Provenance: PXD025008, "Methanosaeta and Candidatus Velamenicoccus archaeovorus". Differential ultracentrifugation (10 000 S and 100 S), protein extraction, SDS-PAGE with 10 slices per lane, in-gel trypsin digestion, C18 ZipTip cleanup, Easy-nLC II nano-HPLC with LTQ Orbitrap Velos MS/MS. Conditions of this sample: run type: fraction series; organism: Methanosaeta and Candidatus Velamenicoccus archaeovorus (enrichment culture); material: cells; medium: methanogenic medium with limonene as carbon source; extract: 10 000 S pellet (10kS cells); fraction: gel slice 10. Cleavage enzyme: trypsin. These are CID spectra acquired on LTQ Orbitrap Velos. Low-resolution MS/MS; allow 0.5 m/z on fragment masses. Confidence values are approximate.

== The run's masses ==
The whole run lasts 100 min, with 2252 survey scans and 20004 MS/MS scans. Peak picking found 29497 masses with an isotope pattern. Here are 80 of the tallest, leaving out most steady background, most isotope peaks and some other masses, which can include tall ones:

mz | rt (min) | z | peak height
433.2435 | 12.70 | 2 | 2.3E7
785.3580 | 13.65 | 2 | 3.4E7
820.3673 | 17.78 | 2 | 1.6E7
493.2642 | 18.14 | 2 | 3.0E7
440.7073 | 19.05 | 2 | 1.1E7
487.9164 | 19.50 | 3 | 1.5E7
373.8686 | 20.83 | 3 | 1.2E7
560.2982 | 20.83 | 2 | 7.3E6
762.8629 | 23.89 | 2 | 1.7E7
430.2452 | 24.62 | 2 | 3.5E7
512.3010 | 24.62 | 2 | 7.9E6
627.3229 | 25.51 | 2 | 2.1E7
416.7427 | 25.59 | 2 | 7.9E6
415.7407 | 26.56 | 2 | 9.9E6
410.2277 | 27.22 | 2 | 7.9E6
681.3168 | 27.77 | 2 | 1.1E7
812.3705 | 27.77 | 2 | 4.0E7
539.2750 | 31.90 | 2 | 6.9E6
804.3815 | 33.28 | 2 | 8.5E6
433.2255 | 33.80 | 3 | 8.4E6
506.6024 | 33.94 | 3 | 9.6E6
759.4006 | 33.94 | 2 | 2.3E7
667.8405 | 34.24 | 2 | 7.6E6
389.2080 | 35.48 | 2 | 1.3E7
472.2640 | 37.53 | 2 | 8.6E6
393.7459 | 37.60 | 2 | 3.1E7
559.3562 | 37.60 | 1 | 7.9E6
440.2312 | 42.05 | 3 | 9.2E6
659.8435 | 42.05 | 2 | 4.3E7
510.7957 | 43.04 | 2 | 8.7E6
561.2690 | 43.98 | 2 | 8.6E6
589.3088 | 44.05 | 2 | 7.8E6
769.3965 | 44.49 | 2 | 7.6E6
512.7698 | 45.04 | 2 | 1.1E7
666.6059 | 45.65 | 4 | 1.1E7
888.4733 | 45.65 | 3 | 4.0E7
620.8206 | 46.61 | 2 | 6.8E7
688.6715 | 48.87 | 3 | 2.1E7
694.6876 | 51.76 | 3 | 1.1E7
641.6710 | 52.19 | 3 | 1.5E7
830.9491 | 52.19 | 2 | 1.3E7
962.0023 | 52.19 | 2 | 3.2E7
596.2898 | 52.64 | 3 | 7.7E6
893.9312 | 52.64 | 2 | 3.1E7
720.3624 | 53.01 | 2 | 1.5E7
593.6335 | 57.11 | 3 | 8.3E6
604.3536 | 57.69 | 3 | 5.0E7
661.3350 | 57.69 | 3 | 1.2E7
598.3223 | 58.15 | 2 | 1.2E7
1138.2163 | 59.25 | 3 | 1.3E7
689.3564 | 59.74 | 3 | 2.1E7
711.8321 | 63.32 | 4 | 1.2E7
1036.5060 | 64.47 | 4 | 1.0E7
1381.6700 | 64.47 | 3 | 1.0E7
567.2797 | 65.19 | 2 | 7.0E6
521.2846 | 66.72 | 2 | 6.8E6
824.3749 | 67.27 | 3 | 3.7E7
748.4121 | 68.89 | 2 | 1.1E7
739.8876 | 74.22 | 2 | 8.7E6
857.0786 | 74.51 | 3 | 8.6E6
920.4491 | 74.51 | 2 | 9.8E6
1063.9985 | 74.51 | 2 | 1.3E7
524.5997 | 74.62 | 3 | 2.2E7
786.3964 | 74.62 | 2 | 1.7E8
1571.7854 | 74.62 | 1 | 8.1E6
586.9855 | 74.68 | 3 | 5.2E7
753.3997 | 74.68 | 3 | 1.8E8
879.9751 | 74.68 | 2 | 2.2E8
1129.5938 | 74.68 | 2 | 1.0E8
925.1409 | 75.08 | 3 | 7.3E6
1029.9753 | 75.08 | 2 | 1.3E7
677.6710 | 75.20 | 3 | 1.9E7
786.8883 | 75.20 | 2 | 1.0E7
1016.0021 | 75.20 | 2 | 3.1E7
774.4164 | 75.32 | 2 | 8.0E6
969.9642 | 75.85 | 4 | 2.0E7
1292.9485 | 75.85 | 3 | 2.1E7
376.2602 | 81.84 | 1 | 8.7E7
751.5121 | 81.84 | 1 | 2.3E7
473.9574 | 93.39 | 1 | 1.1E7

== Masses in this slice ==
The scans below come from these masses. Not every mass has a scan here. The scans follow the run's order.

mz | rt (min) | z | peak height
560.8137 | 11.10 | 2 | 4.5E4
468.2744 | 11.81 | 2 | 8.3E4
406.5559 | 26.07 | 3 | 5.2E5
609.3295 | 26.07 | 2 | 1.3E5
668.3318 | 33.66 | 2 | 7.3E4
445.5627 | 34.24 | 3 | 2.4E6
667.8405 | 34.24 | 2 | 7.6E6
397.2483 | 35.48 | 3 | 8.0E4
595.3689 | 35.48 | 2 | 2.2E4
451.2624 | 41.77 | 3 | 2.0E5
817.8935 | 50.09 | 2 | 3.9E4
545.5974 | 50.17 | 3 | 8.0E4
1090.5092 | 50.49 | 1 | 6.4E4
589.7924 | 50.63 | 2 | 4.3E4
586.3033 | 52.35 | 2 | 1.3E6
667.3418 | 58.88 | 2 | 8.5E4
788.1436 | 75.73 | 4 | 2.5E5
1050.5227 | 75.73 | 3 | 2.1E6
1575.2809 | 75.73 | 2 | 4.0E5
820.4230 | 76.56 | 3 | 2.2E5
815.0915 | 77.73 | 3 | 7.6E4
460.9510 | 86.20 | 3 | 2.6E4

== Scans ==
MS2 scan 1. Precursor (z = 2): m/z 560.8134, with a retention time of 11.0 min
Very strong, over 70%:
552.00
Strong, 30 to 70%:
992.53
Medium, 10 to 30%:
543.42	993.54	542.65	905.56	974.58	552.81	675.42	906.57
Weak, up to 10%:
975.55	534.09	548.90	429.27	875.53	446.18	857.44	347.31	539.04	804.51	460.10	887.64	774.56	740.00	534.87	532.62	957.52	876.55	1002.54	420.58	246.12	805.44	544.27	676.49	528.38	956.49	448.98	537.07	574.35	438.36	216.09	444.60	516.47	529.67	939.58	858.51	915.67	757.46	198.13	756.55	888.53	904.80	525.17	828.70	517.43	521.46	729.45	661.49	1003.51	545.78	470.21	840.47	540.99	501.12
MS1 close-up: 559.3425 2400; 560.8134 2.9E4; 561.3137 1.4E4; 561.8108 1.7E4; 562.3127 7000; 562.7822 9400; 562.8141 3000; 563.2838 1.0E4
ID: KSTETNITVK
Probability correct: 99%
Fragment annotation: [(246.12, "y2"), (347.31, "y3"), (574.35, "y5"), (675.42, "y6"), (804.51, "y7"), (905.56, "y8"), (992.53, "y9"), (216.09, "b2"), (446.18, "b4"), (774.56, "b7"), (875.53, "b8"), (974.58, "b9"), (429.27, "b4-17"), (857.44, "b8-18"), (956.49, "b9-18"), (957.52, "b9-17"), (552.00, "parent-18^2"), (676.49, "y6 M+1"), (876.55, "b8 M+1"), (906.57, "y8 M+1"), (993.54, "y9 M+1")]

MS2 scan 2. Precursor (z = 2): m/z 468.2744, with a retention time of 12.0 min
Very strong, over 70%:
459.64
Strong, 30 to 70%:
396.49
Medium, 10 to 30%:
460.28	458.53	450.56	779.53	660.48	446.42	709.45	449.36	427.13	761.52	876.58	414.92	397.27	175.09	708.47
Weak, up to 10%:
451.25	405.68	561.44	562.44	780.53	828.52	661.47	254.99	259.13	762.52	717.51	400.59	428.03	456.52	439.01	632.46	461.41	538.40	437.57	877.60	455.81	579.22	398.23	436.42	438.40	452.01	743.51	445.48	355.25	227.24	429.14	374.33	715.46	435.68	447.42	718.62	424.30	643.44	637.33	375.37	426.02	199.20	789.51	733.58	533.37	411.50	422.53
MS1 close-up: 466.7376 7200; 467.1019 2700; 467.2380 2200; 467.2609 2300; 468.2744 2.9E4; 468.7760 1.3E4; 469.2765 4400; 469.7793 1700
ID: RAAVYVTR
Probability correct: 99%
Fragment annotation: [(175.09, "y1"), (538.40, "y4"), (708.47, "y6"), (779.53, "y7"), (561.44, "b5"), (660.48, "b6"), (761.52, "b7"), (643.44, "b6-17"), (743.51, "b7-18"), (533.37, "a5"), (632.46, "a6"), (459.64, "parent-18^2"), (661.47, "b6 M+1"), (780.53, "y7 M+1")]

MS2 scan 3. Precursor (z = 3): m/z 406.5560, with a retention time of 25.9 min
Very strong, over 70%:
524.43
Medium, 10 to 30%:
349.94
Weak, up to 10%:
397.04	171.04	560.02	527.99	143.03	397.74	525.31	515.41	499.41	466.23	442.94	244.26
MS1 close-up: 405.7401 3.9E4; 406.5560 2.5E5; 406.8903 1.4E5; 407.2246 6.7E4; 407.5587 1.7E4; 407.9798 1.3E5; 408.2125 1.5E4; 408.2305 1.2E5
ID: VAPQKDLGFDK
Probability correct: 90%
Fragment annotation: [(466.23, "y4"), (349.94, "y9^3"), (560.02, "y10^2"), (171.04, "b2"), (515.41, "y9-18^2"), (143.03, "a2"), (524.43, "y9^2 or b5")]

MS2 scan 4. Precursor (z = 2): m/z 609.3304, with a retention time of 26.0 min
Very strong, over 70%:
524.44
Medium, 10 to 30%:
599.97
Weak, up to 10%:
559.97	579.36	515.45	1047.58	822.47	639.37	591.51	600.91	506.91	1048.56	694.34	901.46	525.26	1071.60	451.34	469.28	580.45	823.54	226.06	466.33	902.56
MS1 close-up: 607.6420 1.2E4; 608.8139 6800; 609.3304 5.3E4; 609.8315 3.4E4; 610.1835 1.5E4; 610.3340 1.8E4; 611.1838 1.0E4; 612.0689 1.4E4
ID: VAPQKDLGFDK
Probability correct: 99%
Fragment annotation: [(466.33, "y4"), (579.36, "y5"), (694.34, "y6"), (822.47, "y7"), (1047.58, "y9"), (559.97, "y10^2"), (639.37, "b6"), (1071.60, "b10"), (515.45, "y9-18^2"), (524.44, "b5 or y9^2"), (599.97, "parent-18^2"), (580.45, "y5 M+1"), (823.54, "y7 M+1"), (1048.56, "y9 M+1")]

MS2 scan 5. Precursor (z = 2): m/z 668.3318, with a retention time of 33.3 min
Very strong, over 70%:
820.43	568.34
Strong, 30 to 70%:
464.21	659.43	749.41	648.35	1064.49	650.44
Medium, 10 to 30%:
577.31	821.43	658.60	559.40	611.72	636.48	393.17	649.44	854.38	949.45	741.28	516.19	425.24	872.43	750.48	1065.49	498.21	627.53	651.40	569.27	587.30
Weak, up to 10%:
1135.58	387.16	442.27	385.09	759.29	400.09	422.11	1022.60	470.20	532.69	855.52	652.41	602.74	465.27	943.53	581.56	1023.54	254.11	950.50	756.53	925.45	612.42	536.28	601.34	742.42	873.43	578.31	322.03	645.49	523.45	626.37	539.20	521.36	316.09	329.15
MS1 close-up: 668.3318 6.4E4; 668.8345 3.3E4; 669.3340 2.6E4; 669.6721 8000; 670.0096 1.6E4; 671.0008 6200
ID: LSAN[Deamidated]EATAIAAM[Oxidation]R
Probability correct: 99%
Fragment annotation: [(322.03, "y2"), (393.17, "y3"), (464.21, "y4"), (577.31, "y5"), (648.35, "y6"), (749.41, "y7"), (820.43, "y8"), (949.45, "y9"), (1064.49, "y10"), (532.69, "y10^2"), (1135.58, "y11"), (568.34, "y11^2"), (611.72, "y12^2"), (387.16, "b4"), (516.19, "b5"), (587.30, "b6"), (759.29, "b8"), (872.43, "b9"), (943.53, "b10"), (254.11, "b3-18"), (498.21, "b5-18"), (741.28, "b8-18"), (854.38, "b9-18"), (925.45, "b10-18"), (659.43, "parent-18^2"), (465.27, "y4 M+1"), (578.31, "y5 M+1"), (649.44, "y6 M+1"), (750.48, "y7 M+1"), (821.43, "y8 M+1"), (873.43, "b9 M+1"), (950.50, "y9 M+1"), (1065.49, "y10 M+1")]

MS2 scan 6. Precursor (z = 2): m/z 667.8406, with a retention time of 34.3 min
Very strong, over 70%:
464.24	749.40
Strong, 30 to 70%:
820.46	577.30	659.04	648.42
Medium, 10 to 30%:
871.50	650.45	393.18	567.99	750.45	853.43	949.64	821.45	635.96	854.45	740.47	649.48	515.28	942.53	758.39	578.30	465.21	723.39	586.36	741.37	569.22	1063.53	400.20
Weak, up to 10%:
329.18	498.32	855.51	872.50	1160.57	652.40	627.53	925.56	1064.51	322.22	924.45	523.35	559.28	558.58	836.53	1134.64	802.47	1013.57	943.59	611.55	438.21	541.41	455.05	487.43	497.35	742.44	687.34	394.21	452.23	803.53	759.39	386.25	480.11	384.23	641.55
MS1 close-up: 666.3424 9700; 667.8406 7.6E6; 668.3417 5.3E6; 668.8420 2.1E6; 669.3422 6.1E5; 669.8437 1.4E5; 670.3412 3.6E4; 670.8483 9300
Against scan 5, the neutral mass is about 0.98 Da lighter. Shared peaks include scan 5's y3, y4, y5, y6, y7, y8, y9 and y11^2.
ID: LSANEATAIAAM[Oxidation]R
Probability correct: 99%
Fragment annotation: [(322.22, "y2"), (393.18, "y3"), (464.24, "y4"), (577.30, "y5"), (648.42, "y6"), (749.40, "y7"), (820.46, "y8"), (949.64, "y9"), (1063.53, "y10"), (1134.64, "y11"), (567.99, "y11^2"), (386.25, "b4"), (515.28, "b5"), (586.36, "b6"), (687.34, "b7"), (758.39, "b8"), (871.50, "b9"), (942.53, "b10"), (1013.57, "b11"), (1160.57, "b12"), (559.28, "y5-18"), (802.47, "y8-18"), (497.35, "b5-18"), (498.32, "b5-17"), (740.47, "b8-18"), (853.43, "b9-18"), (924.45, "b10-18"), (925.56, "b10-17"), (659.04, "parent-18^2"), (394.21, "y3 M+1"), (465.21, "y4 M+1"), (578.30, "y5 M+1"), (649.48, "y6 M+1"), (750.45, "y7 M+1"), (759.39, "b8 M+1"), (821.45, "y8 M+1"), (872.50, "b9 M+1"), (943.59, "b10 M+1"), (1064.51, "y10 M+1")]

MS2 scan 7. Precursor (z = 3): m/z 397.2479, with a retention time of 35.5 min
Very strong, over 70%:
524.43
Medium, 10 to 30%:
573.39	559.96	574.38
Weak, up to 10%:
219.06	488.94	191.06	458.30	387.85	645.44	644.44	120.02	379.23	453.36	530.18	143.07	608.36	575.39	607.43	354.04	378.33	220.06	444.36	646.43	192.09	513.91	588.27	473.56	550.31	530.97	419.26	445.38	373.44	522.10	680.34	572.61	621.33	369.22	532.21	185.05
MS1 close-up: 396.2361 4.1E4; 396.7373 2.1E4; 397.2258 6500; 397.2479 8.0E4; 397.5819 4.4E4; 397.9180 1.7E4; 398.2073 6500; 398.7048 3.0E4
ID: AAAAYAVALIKK
Probability correct: 99%
Fragment annotation: [(453.36, "y8^2"), (488.94, "y9^2"), (524.43, "y10^2"), (559.96, "y11^2"), (143.07, "b2"), (458.30, "b10^2"), (219.06, "y6-17^3")]

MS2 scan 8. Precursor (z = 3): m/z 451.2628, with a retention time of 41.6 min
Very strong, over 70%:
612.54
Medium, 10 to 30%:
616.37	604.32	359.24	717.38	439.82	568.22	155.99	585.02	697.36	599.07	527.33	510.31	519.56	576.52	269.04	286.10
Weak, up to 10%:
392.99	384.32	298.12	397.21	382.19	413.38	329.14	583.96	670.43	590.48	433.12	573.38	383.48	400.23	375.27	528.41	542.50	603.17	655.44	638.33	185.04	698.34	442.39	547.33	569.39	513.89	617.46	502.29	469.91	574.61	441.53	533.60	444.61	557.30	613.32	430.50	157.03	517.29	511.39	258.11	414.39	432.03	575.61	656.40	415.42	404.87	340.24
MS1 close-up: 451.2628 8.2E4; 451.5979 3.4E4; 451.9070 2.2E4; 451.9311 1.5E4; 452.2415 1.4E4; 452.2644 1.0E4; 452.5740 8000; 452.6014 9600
ID: KGEVIKEWIIH
Probability correct: 99%
Fragment annotation: [(155.99, "y1"), (269.04, "y2"), (382.19, "y3"), (568.22, "y4"), (697.36, "y5"), (413.38, "y6^2"), (469.91, "y7^2"), (519.56, "y8^2"), (583.96, "y9^2"), (612.54, "y10^2"), (527.33, "b5"), (655.44, "b6"), (392.99, "b7^2"), (599.07, "b10^2"), (298.12, "b3-17"), (397.21, "b4-17"), (528.41, "b5 M+1"), (569.39, "y4 M+1"), (656.40, "b6 M+1"), (698.34, "y5 M+1")]

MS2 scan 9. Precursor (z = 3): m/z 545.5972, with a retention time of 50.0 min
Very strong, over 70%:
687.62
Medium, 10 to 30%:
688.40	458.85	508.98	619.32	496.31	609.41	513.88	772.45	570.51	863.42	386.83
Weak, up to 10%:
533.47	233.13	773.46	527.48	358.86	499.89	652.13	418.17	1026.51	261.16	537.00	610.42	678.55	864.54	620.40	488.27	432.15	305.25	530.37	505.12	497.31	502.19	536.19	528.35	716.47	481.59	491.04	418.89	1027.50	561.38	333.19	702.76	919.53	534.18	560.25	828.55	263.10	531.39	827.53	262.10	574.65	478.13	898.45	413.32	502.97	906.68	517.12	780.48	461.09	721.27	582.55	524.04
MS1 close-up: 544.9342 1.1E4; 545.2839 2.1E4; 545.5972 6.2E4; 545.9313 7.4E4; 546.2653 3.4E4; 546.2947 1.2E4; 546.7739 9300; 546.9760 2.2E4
ID: KTQ[Deamidated]EMPFYIYADK
Probability correct: 85%
Other candidates: anything else - 15%
Fragment annotation: [(333.19, "y3"), (496.31, "y4"), (609.41, "y5"), (305.25, "y5^2"), (772.45, "y6"), (386.83, "y6^2"), (919.53, "y7"), (508.98, "y8^2"), (488.27, "b4"), (619.32, "b5"), (716.47, "b6"), (358.86, "b6^2"), (863.42, "b7"), (432.15, "b7^2"), (1026.51, "b8"), (513.88, "b8^2"), (570.51, "b9^2"), (687.62, "b11^2"), (497.31, "y4 M+1"), (610.42, "y5 M+1"), (620.40, "b5 M+1"), (773.46, "y6 M+1"), (864.54, "b7 M+1"), (1027.50, "b8 M+1")]

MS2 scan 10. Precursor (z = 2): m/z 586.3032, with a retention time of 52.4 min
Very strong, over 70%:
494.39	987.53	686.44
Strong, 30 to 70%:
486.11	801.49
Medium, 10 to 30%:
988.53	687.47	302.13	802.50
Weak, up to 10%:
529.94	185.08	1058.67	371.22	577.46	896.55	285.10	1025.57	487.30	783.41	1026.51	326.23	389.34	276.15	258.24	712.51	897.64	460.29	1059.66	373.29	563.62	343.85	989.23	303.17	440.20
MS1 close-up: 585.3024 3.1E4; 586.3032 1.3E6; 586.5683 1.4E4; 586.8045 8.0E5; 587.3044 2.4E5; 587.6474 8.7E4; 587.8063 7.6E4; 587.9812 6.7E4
ID: LAWDPEALEK
Probability correct: 99%
Fragment annotation: [(276.15, "y2"), (389.34, "y3"), (460.29, "y4"), (686.44, "y6"), (801.49, "y7"), (987.53, "y8"), (494.39, "y8^2"), (1058.67, "y9"), (529.94, "y9^2"), (185.08, "b2"), (371.22, "b3"), (486.11, "b4"), (896.55, "b8"), (1025.57, "b9"), (258.24, "y2-18"), (577.46, "parent-18^2"), (487.30, "b4 M+1"), (687.47, "y6 M+1"), (802.50, "y7 M+1"), (897.64, "b8 M+1"), (988.53, "y8 M+1"), (1026.51, "b9 M+1"), (1059.66, "y9 M+1")]

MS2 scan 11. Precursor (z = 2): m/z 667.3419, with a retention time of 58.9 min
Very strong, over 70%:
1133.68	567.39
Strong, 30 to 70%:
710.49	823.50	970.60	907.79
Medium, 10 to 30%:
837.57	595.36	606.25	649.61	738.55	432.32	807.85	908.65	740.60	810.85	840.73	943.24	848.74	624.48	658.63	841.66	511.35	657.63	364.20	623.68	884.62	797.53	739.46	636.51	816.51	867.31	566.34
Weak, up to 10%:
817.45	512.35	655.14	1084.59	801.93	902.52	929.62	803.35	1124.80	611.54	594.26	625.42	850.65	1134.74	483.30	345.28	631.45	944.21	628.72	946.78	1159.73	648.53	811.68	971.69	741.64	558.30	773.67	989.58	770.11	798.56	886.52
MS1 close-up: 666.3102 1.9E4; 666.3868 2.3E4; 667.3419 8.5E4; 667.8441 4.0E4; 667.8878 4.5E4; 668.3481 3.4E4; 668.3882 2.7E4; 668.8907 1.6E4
ID: TVYFIDYSIGR
Probability correct: 99%
Fragment annotation: [(345.28, "y3"), (432.32, "y4"), (595.36, "y5"), (710.49, "y6"), (823.50, "y7"), (970.60, "y8"), (1133.68, "y9"), (567.39, "y9^2"), (364.20, "b3"), (511.35, "b4"), (624.48, "b5"), (902.52, "b7"), (989.58, "b8"), (1159.73, "b10"), (1084.59, "b9-18"), (483.30, "a4"), (658.63, "parent-18^2"), (971.69, "y8 M+1"), (1134.74, "y9 M+1")]

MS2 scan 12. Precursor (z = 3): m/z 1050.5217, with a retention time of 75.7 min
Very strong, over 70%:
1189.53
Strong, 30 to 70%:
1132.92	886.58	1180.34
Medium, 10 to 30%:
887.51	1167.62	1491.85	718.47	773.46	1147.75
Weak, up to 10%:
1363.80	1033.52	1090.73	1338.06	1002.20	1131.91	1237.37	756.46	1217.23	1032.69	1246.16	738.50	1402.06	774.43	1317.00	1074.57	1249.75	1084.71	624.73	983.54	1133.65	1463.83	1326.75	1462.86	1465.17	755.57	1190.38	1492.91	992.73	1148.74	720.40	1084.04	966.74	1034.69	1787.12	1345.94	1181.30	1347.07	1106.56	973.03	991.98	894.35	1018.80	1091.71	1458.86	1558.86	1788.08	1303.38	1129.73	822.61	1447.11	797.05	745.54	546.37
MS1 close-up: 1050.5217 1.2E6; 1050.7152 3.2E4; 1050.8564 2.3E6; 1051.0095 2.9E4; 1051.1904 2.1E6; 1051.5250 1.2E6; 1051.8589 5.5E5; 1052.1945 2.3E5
ID: TDIESNIPLALDLYEVDTGGFPASLDDLR
Probability correct: 99%
Fragment annotation: [(718.47, "y6"), (886.58, "y8"), (1033.52, "y9"), (1090.73, "y10"), (1147.75, "y11"), (1363.80, "y13"), (1462.86, "y14"), (991.98, "y18^2"), (1084.04, "y20^2"), (1189.53, "y22^2"), (546.37, "b5"), (773.46, "b7"), (1167.62, "b11"), (1558.86, "b14"), (1787.12, "b16"), (1002.20, "b18^2"), (1132.92, "b21^2"), (1317.00, "b25^2"), (1129.73, "y11-18"), (1180.34, "y22-18^2"), (756.46, "b7-17"), (774.43, "b7 M+1"), (887.51, "y8 M+1"), (1034.69, "y9 M+1"), (1091.71, "y10 M+1"), (1148.74, "y11 M+1"), (1463.83, "y14 M+1"), (1788.08, "b16 M+1")]

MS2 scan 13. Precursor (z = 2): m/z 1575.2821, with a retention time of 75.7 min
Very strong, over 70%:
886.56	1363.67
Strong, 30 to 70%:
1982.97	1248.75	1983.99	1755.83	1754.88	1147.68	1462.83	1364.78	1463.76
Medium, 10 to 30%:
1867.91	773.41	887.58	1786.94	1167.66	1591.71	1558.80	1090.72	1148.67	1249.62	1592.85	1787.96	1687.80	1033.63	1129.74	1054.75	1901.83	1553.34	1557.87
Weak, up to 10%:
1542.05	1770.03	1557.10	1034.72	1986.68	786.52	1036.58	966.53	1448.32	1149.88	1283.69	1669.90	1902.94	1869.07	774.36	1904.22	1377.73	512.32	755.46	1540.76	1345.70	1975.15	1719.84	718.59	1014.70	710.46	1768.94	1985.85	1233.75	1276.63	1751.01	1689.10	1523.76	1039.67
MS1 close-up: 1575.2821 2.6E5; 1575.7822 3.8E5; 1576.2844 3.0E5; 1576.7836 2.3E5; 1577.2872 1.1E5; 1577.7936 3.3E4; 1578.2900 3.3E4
The same neutral mass as scan 12, at another charge and at about the same time. Shared peaks include that scan's b16, y6, y8, y9, y10, y11, y13 and y14.
ID: TDIESNIPLALDLYEVDTGGFPASLDDLR
Probability correct: 99%
Fragment annotation: [(718.59, "y6"), (886.56, "y8"), (1033.63, "y9"), (1090.72, "y10"), (1147.68, "y11"), (1248.75, "y12"), (1363.67, "y13"), (1462.83, "y14"), (1591.71, "y15"), (1754.88, "y16"), (1867.91, "y17"), (1982.97, "y18"), (773.41, "b7"), (1054.75, "b10"), (1167.66, "b11"), (1558.80, "b14"), (1687.80, "b15"), (1786.94, "b16"), (1901.83, "b17"), (1345.70, "y13-18"), (1039.67, "y19-18^2"), (755.46, "b7-18"), (966.53, "b9-17"), (1036.58, "b10-18"), (1377.73, "b13-18"), (1540.76, "b14-18"), (1669.90, "b15-18"), (1768.94, "b16-18"), (1975.15, "a18"), (774.36, "b7 M+1"), (887.58, "y8 M+1"), (1034.72, "y9 M+1"), (1148.67, "y11 M+1"), (1249.62, "y12 M+1"), (1364.78, "y13 M+1"), (1463.76, "y14 M+1"), (1592.85, "y15 M+1"), (1755.83, "y16 M+1"), (1787.96, "b16 M+1"), (1869.07, "y17 M+1"), (1902.94, "b17 M+1"), (1983.99, "y18 M+1")]

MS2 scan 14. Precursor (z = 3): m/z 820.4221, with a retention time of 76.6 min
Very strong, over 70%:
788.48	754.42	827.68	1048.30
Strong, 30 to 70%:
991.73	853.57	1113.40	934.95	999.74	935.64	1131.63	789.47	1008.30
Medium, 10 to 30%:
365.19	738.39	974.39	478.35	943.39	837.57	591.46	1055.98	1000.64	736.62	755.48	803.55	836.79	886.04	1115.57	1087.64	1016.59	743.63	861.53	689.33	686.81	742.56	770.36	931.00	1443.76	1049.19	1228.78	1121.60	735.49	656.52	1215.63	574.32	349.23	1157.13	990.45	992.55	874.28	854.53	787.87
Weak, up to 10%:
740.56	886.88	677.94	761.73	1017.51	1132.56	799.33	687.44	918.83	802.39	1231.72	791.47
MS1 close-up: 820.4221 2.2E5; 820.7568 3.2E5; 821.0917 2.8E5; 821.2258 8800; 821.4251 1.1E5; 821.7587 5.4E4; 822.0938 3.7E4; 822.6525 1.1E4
ID: FSPIEDVWLQLDYVYLLM[Oxidation]AK
Probability correct: 99%
Fragment annotation: [(365.19, "y3"), (478.35, "y4"), (591.46, "y5"), (754.42, "y6"), (853.57, "y7"), (1016.59, "y8"), (1131.63, "y9"), (686.81, "y11^2"), (743.63, "y12^2"), (836.79, "y13^2"), (886.04, "y14^2"), (1008.30, "y16^2"), (1113.40, "y18^2"), (574.32, "b5"), (689.33, "b6"), (788.48, "b7"), (974.39, "b8"), (1087.64, "b9"), (1215.63, "b10"), (1443.76, "b12"), (934.95, "b15^2"), (991.73, "b16^2"), (1048.30, "b17^2"), (1121.60, "b18^2"), (677.94, "y11-18^2"), (827.68, "y13-18^2"), (770.36, "b7-18"), (755.48, "y6 M+1"), (789.47, "b7 M+1"), (854.53, "y7 M+1"), (1017.51, "y8 M+1"), (1132.56, "y9 M+1")]

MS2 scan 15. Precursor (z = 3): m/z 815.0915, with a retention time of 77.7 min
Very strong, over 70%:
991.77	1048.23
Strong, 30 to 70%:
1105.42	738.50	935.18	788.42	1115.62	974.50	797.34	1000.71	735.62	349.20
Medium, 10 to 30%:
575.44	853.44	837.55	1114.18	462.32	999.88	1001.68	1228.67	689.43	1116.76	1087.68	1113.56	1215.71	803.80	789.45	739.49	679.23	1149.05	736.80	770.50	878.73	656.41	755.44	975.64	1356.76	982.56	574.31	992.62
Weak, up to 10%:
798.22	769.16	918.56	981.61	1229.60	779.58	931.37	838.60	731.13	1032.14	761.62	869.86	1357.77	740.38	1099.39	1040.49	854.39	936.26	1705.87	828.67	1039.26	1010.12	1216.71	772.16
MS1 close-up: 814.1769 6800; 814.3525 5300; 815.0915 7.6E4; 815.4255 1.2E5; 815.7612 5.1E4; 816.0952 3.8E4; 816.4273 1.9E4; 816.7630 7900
Against scan 14, this peptide measures about 15.99 Da lighter. The peaks in common include that scan's b6, b7, b8, b9, b10, b15^2, b16^2 and b17^2. Moved by the same mass, divided by the ion's charge: scan 14's b18^2 to 1113.56, y3 to 349.20, y4 to 462.32, y5 to 575.44, y6 to 738.50.
ID: FSPIEDVWLQLDYVYLLMAK
Probability correct: 99%
Fragment annotation: [(349.20, "y3"), (462.32, "y4"), (575.44, "y5"), (738.50, "y6"), (837.55, "y7"), (1000.71, "y8"), (1115.62, "y9"), (1228.67, "y10"), (1356.76, "y11"), (679.23, "y11^2"), (735.62, "y12^2"), (828.67, "y13^2"), (999.88, "y16^2"), (1105.42, "y18^2"), (574.31, "b5"), (689.43, "b6"), (788.42, "b7"), (974.50, "b8"), (1087.68, "b9"), (1215.71, "b10"), (803.80, "b13^2"), (1705.87, "b14"), (853.44, "b14^2"), (935.18, "b15^2"), (991.77, "b16^2"), (1048.23, "b17^2"), (1113.56, "b18^2"), (770.50, "b7-18"), (1039.26, "b17-18^2"), (982.56, "y8-18 or b16-18^2"), (1149.05, "b19^2 or y19^2"), (739.49, "y6 M+1"), (789.45, "b7 M+1"), (838.60, "y7 M+1"), (975.64, "b8 M+1"), (1001.68, "y8 M+1"), (1116.76, "y9 M+1"), (1216.71, "b10 M+1"), (1229.60, "y10 M+1"), (1357.77, "y11 M+1")]

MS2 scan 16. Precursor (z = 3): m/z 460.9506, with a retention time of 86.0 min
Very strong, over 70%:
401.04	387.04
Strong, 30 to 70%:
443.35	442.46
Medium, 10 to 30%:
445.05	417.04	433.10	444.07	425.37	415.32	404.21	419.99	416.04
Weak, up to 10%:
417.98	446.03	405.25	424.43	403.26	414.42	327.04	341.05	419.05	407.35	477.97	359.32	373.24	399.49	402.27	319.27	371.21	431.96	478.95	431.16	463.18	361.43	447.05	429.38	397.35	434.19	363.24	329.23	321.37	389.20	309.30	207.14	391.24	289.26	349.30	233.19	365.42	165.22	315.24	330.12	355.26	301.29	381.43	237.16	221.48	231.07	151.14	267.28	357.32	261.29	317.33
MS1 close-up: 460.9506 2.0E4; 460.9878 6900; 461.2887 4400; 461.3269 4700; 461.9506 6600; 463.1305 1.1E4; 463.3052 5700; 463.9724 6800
ID: unknown

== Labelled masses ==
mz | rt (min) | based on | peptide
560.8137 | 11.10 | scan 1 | KSTETNITVK
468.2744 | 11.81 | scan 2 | RAAVYVTR
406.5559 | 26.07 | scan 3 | VAPQKDLGFDK
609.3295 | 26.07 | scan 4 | VAPQKDLGFDK
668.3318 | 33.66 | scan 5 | LSAN[Deamidated]EATAIAAM[Oxidation]R
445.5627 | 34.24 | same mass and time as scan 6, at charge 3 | LSANEATAIAAM[Oxidation]R
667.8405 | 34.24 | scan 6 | LSANEATAIAAM[Oxidation]R
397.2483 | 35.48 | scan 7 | AAAAYAVALIKK
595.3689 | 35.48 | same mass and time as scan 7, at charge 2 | AAAAYAVALIKK
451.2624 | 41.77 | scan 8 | KGEVIKEWIIH
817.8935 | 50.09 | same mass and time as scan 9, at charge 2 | KTQ[Deamidated]EMPFYIYADK
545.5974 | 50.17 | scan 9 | KTQ[Deamidated]EMPFYIYADK
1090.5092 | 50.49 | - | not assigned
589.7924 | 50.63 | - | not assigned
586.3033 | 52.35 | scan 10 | LAWDPEALEK
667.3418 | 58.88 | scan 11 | TVYFIDYSIGR
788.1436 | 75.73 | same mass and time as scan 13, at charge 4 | TDIESNIPLALDLYEVDTGGFPASLDDLR
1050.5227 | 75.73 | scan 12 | TDIESNIPLALDLYEVDTGGFPASLDDLR
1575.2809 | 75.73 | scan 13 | TDIESNIPLALDLYEVDTGGFPASLDDLR
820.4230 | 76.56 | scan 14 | FSPIEDVWLQLDYVYLLM[Oxidation]AK
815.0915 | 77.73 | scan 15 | FSPIEDVWLQLDYVYLLMAK
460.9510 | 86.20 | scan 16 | not assigned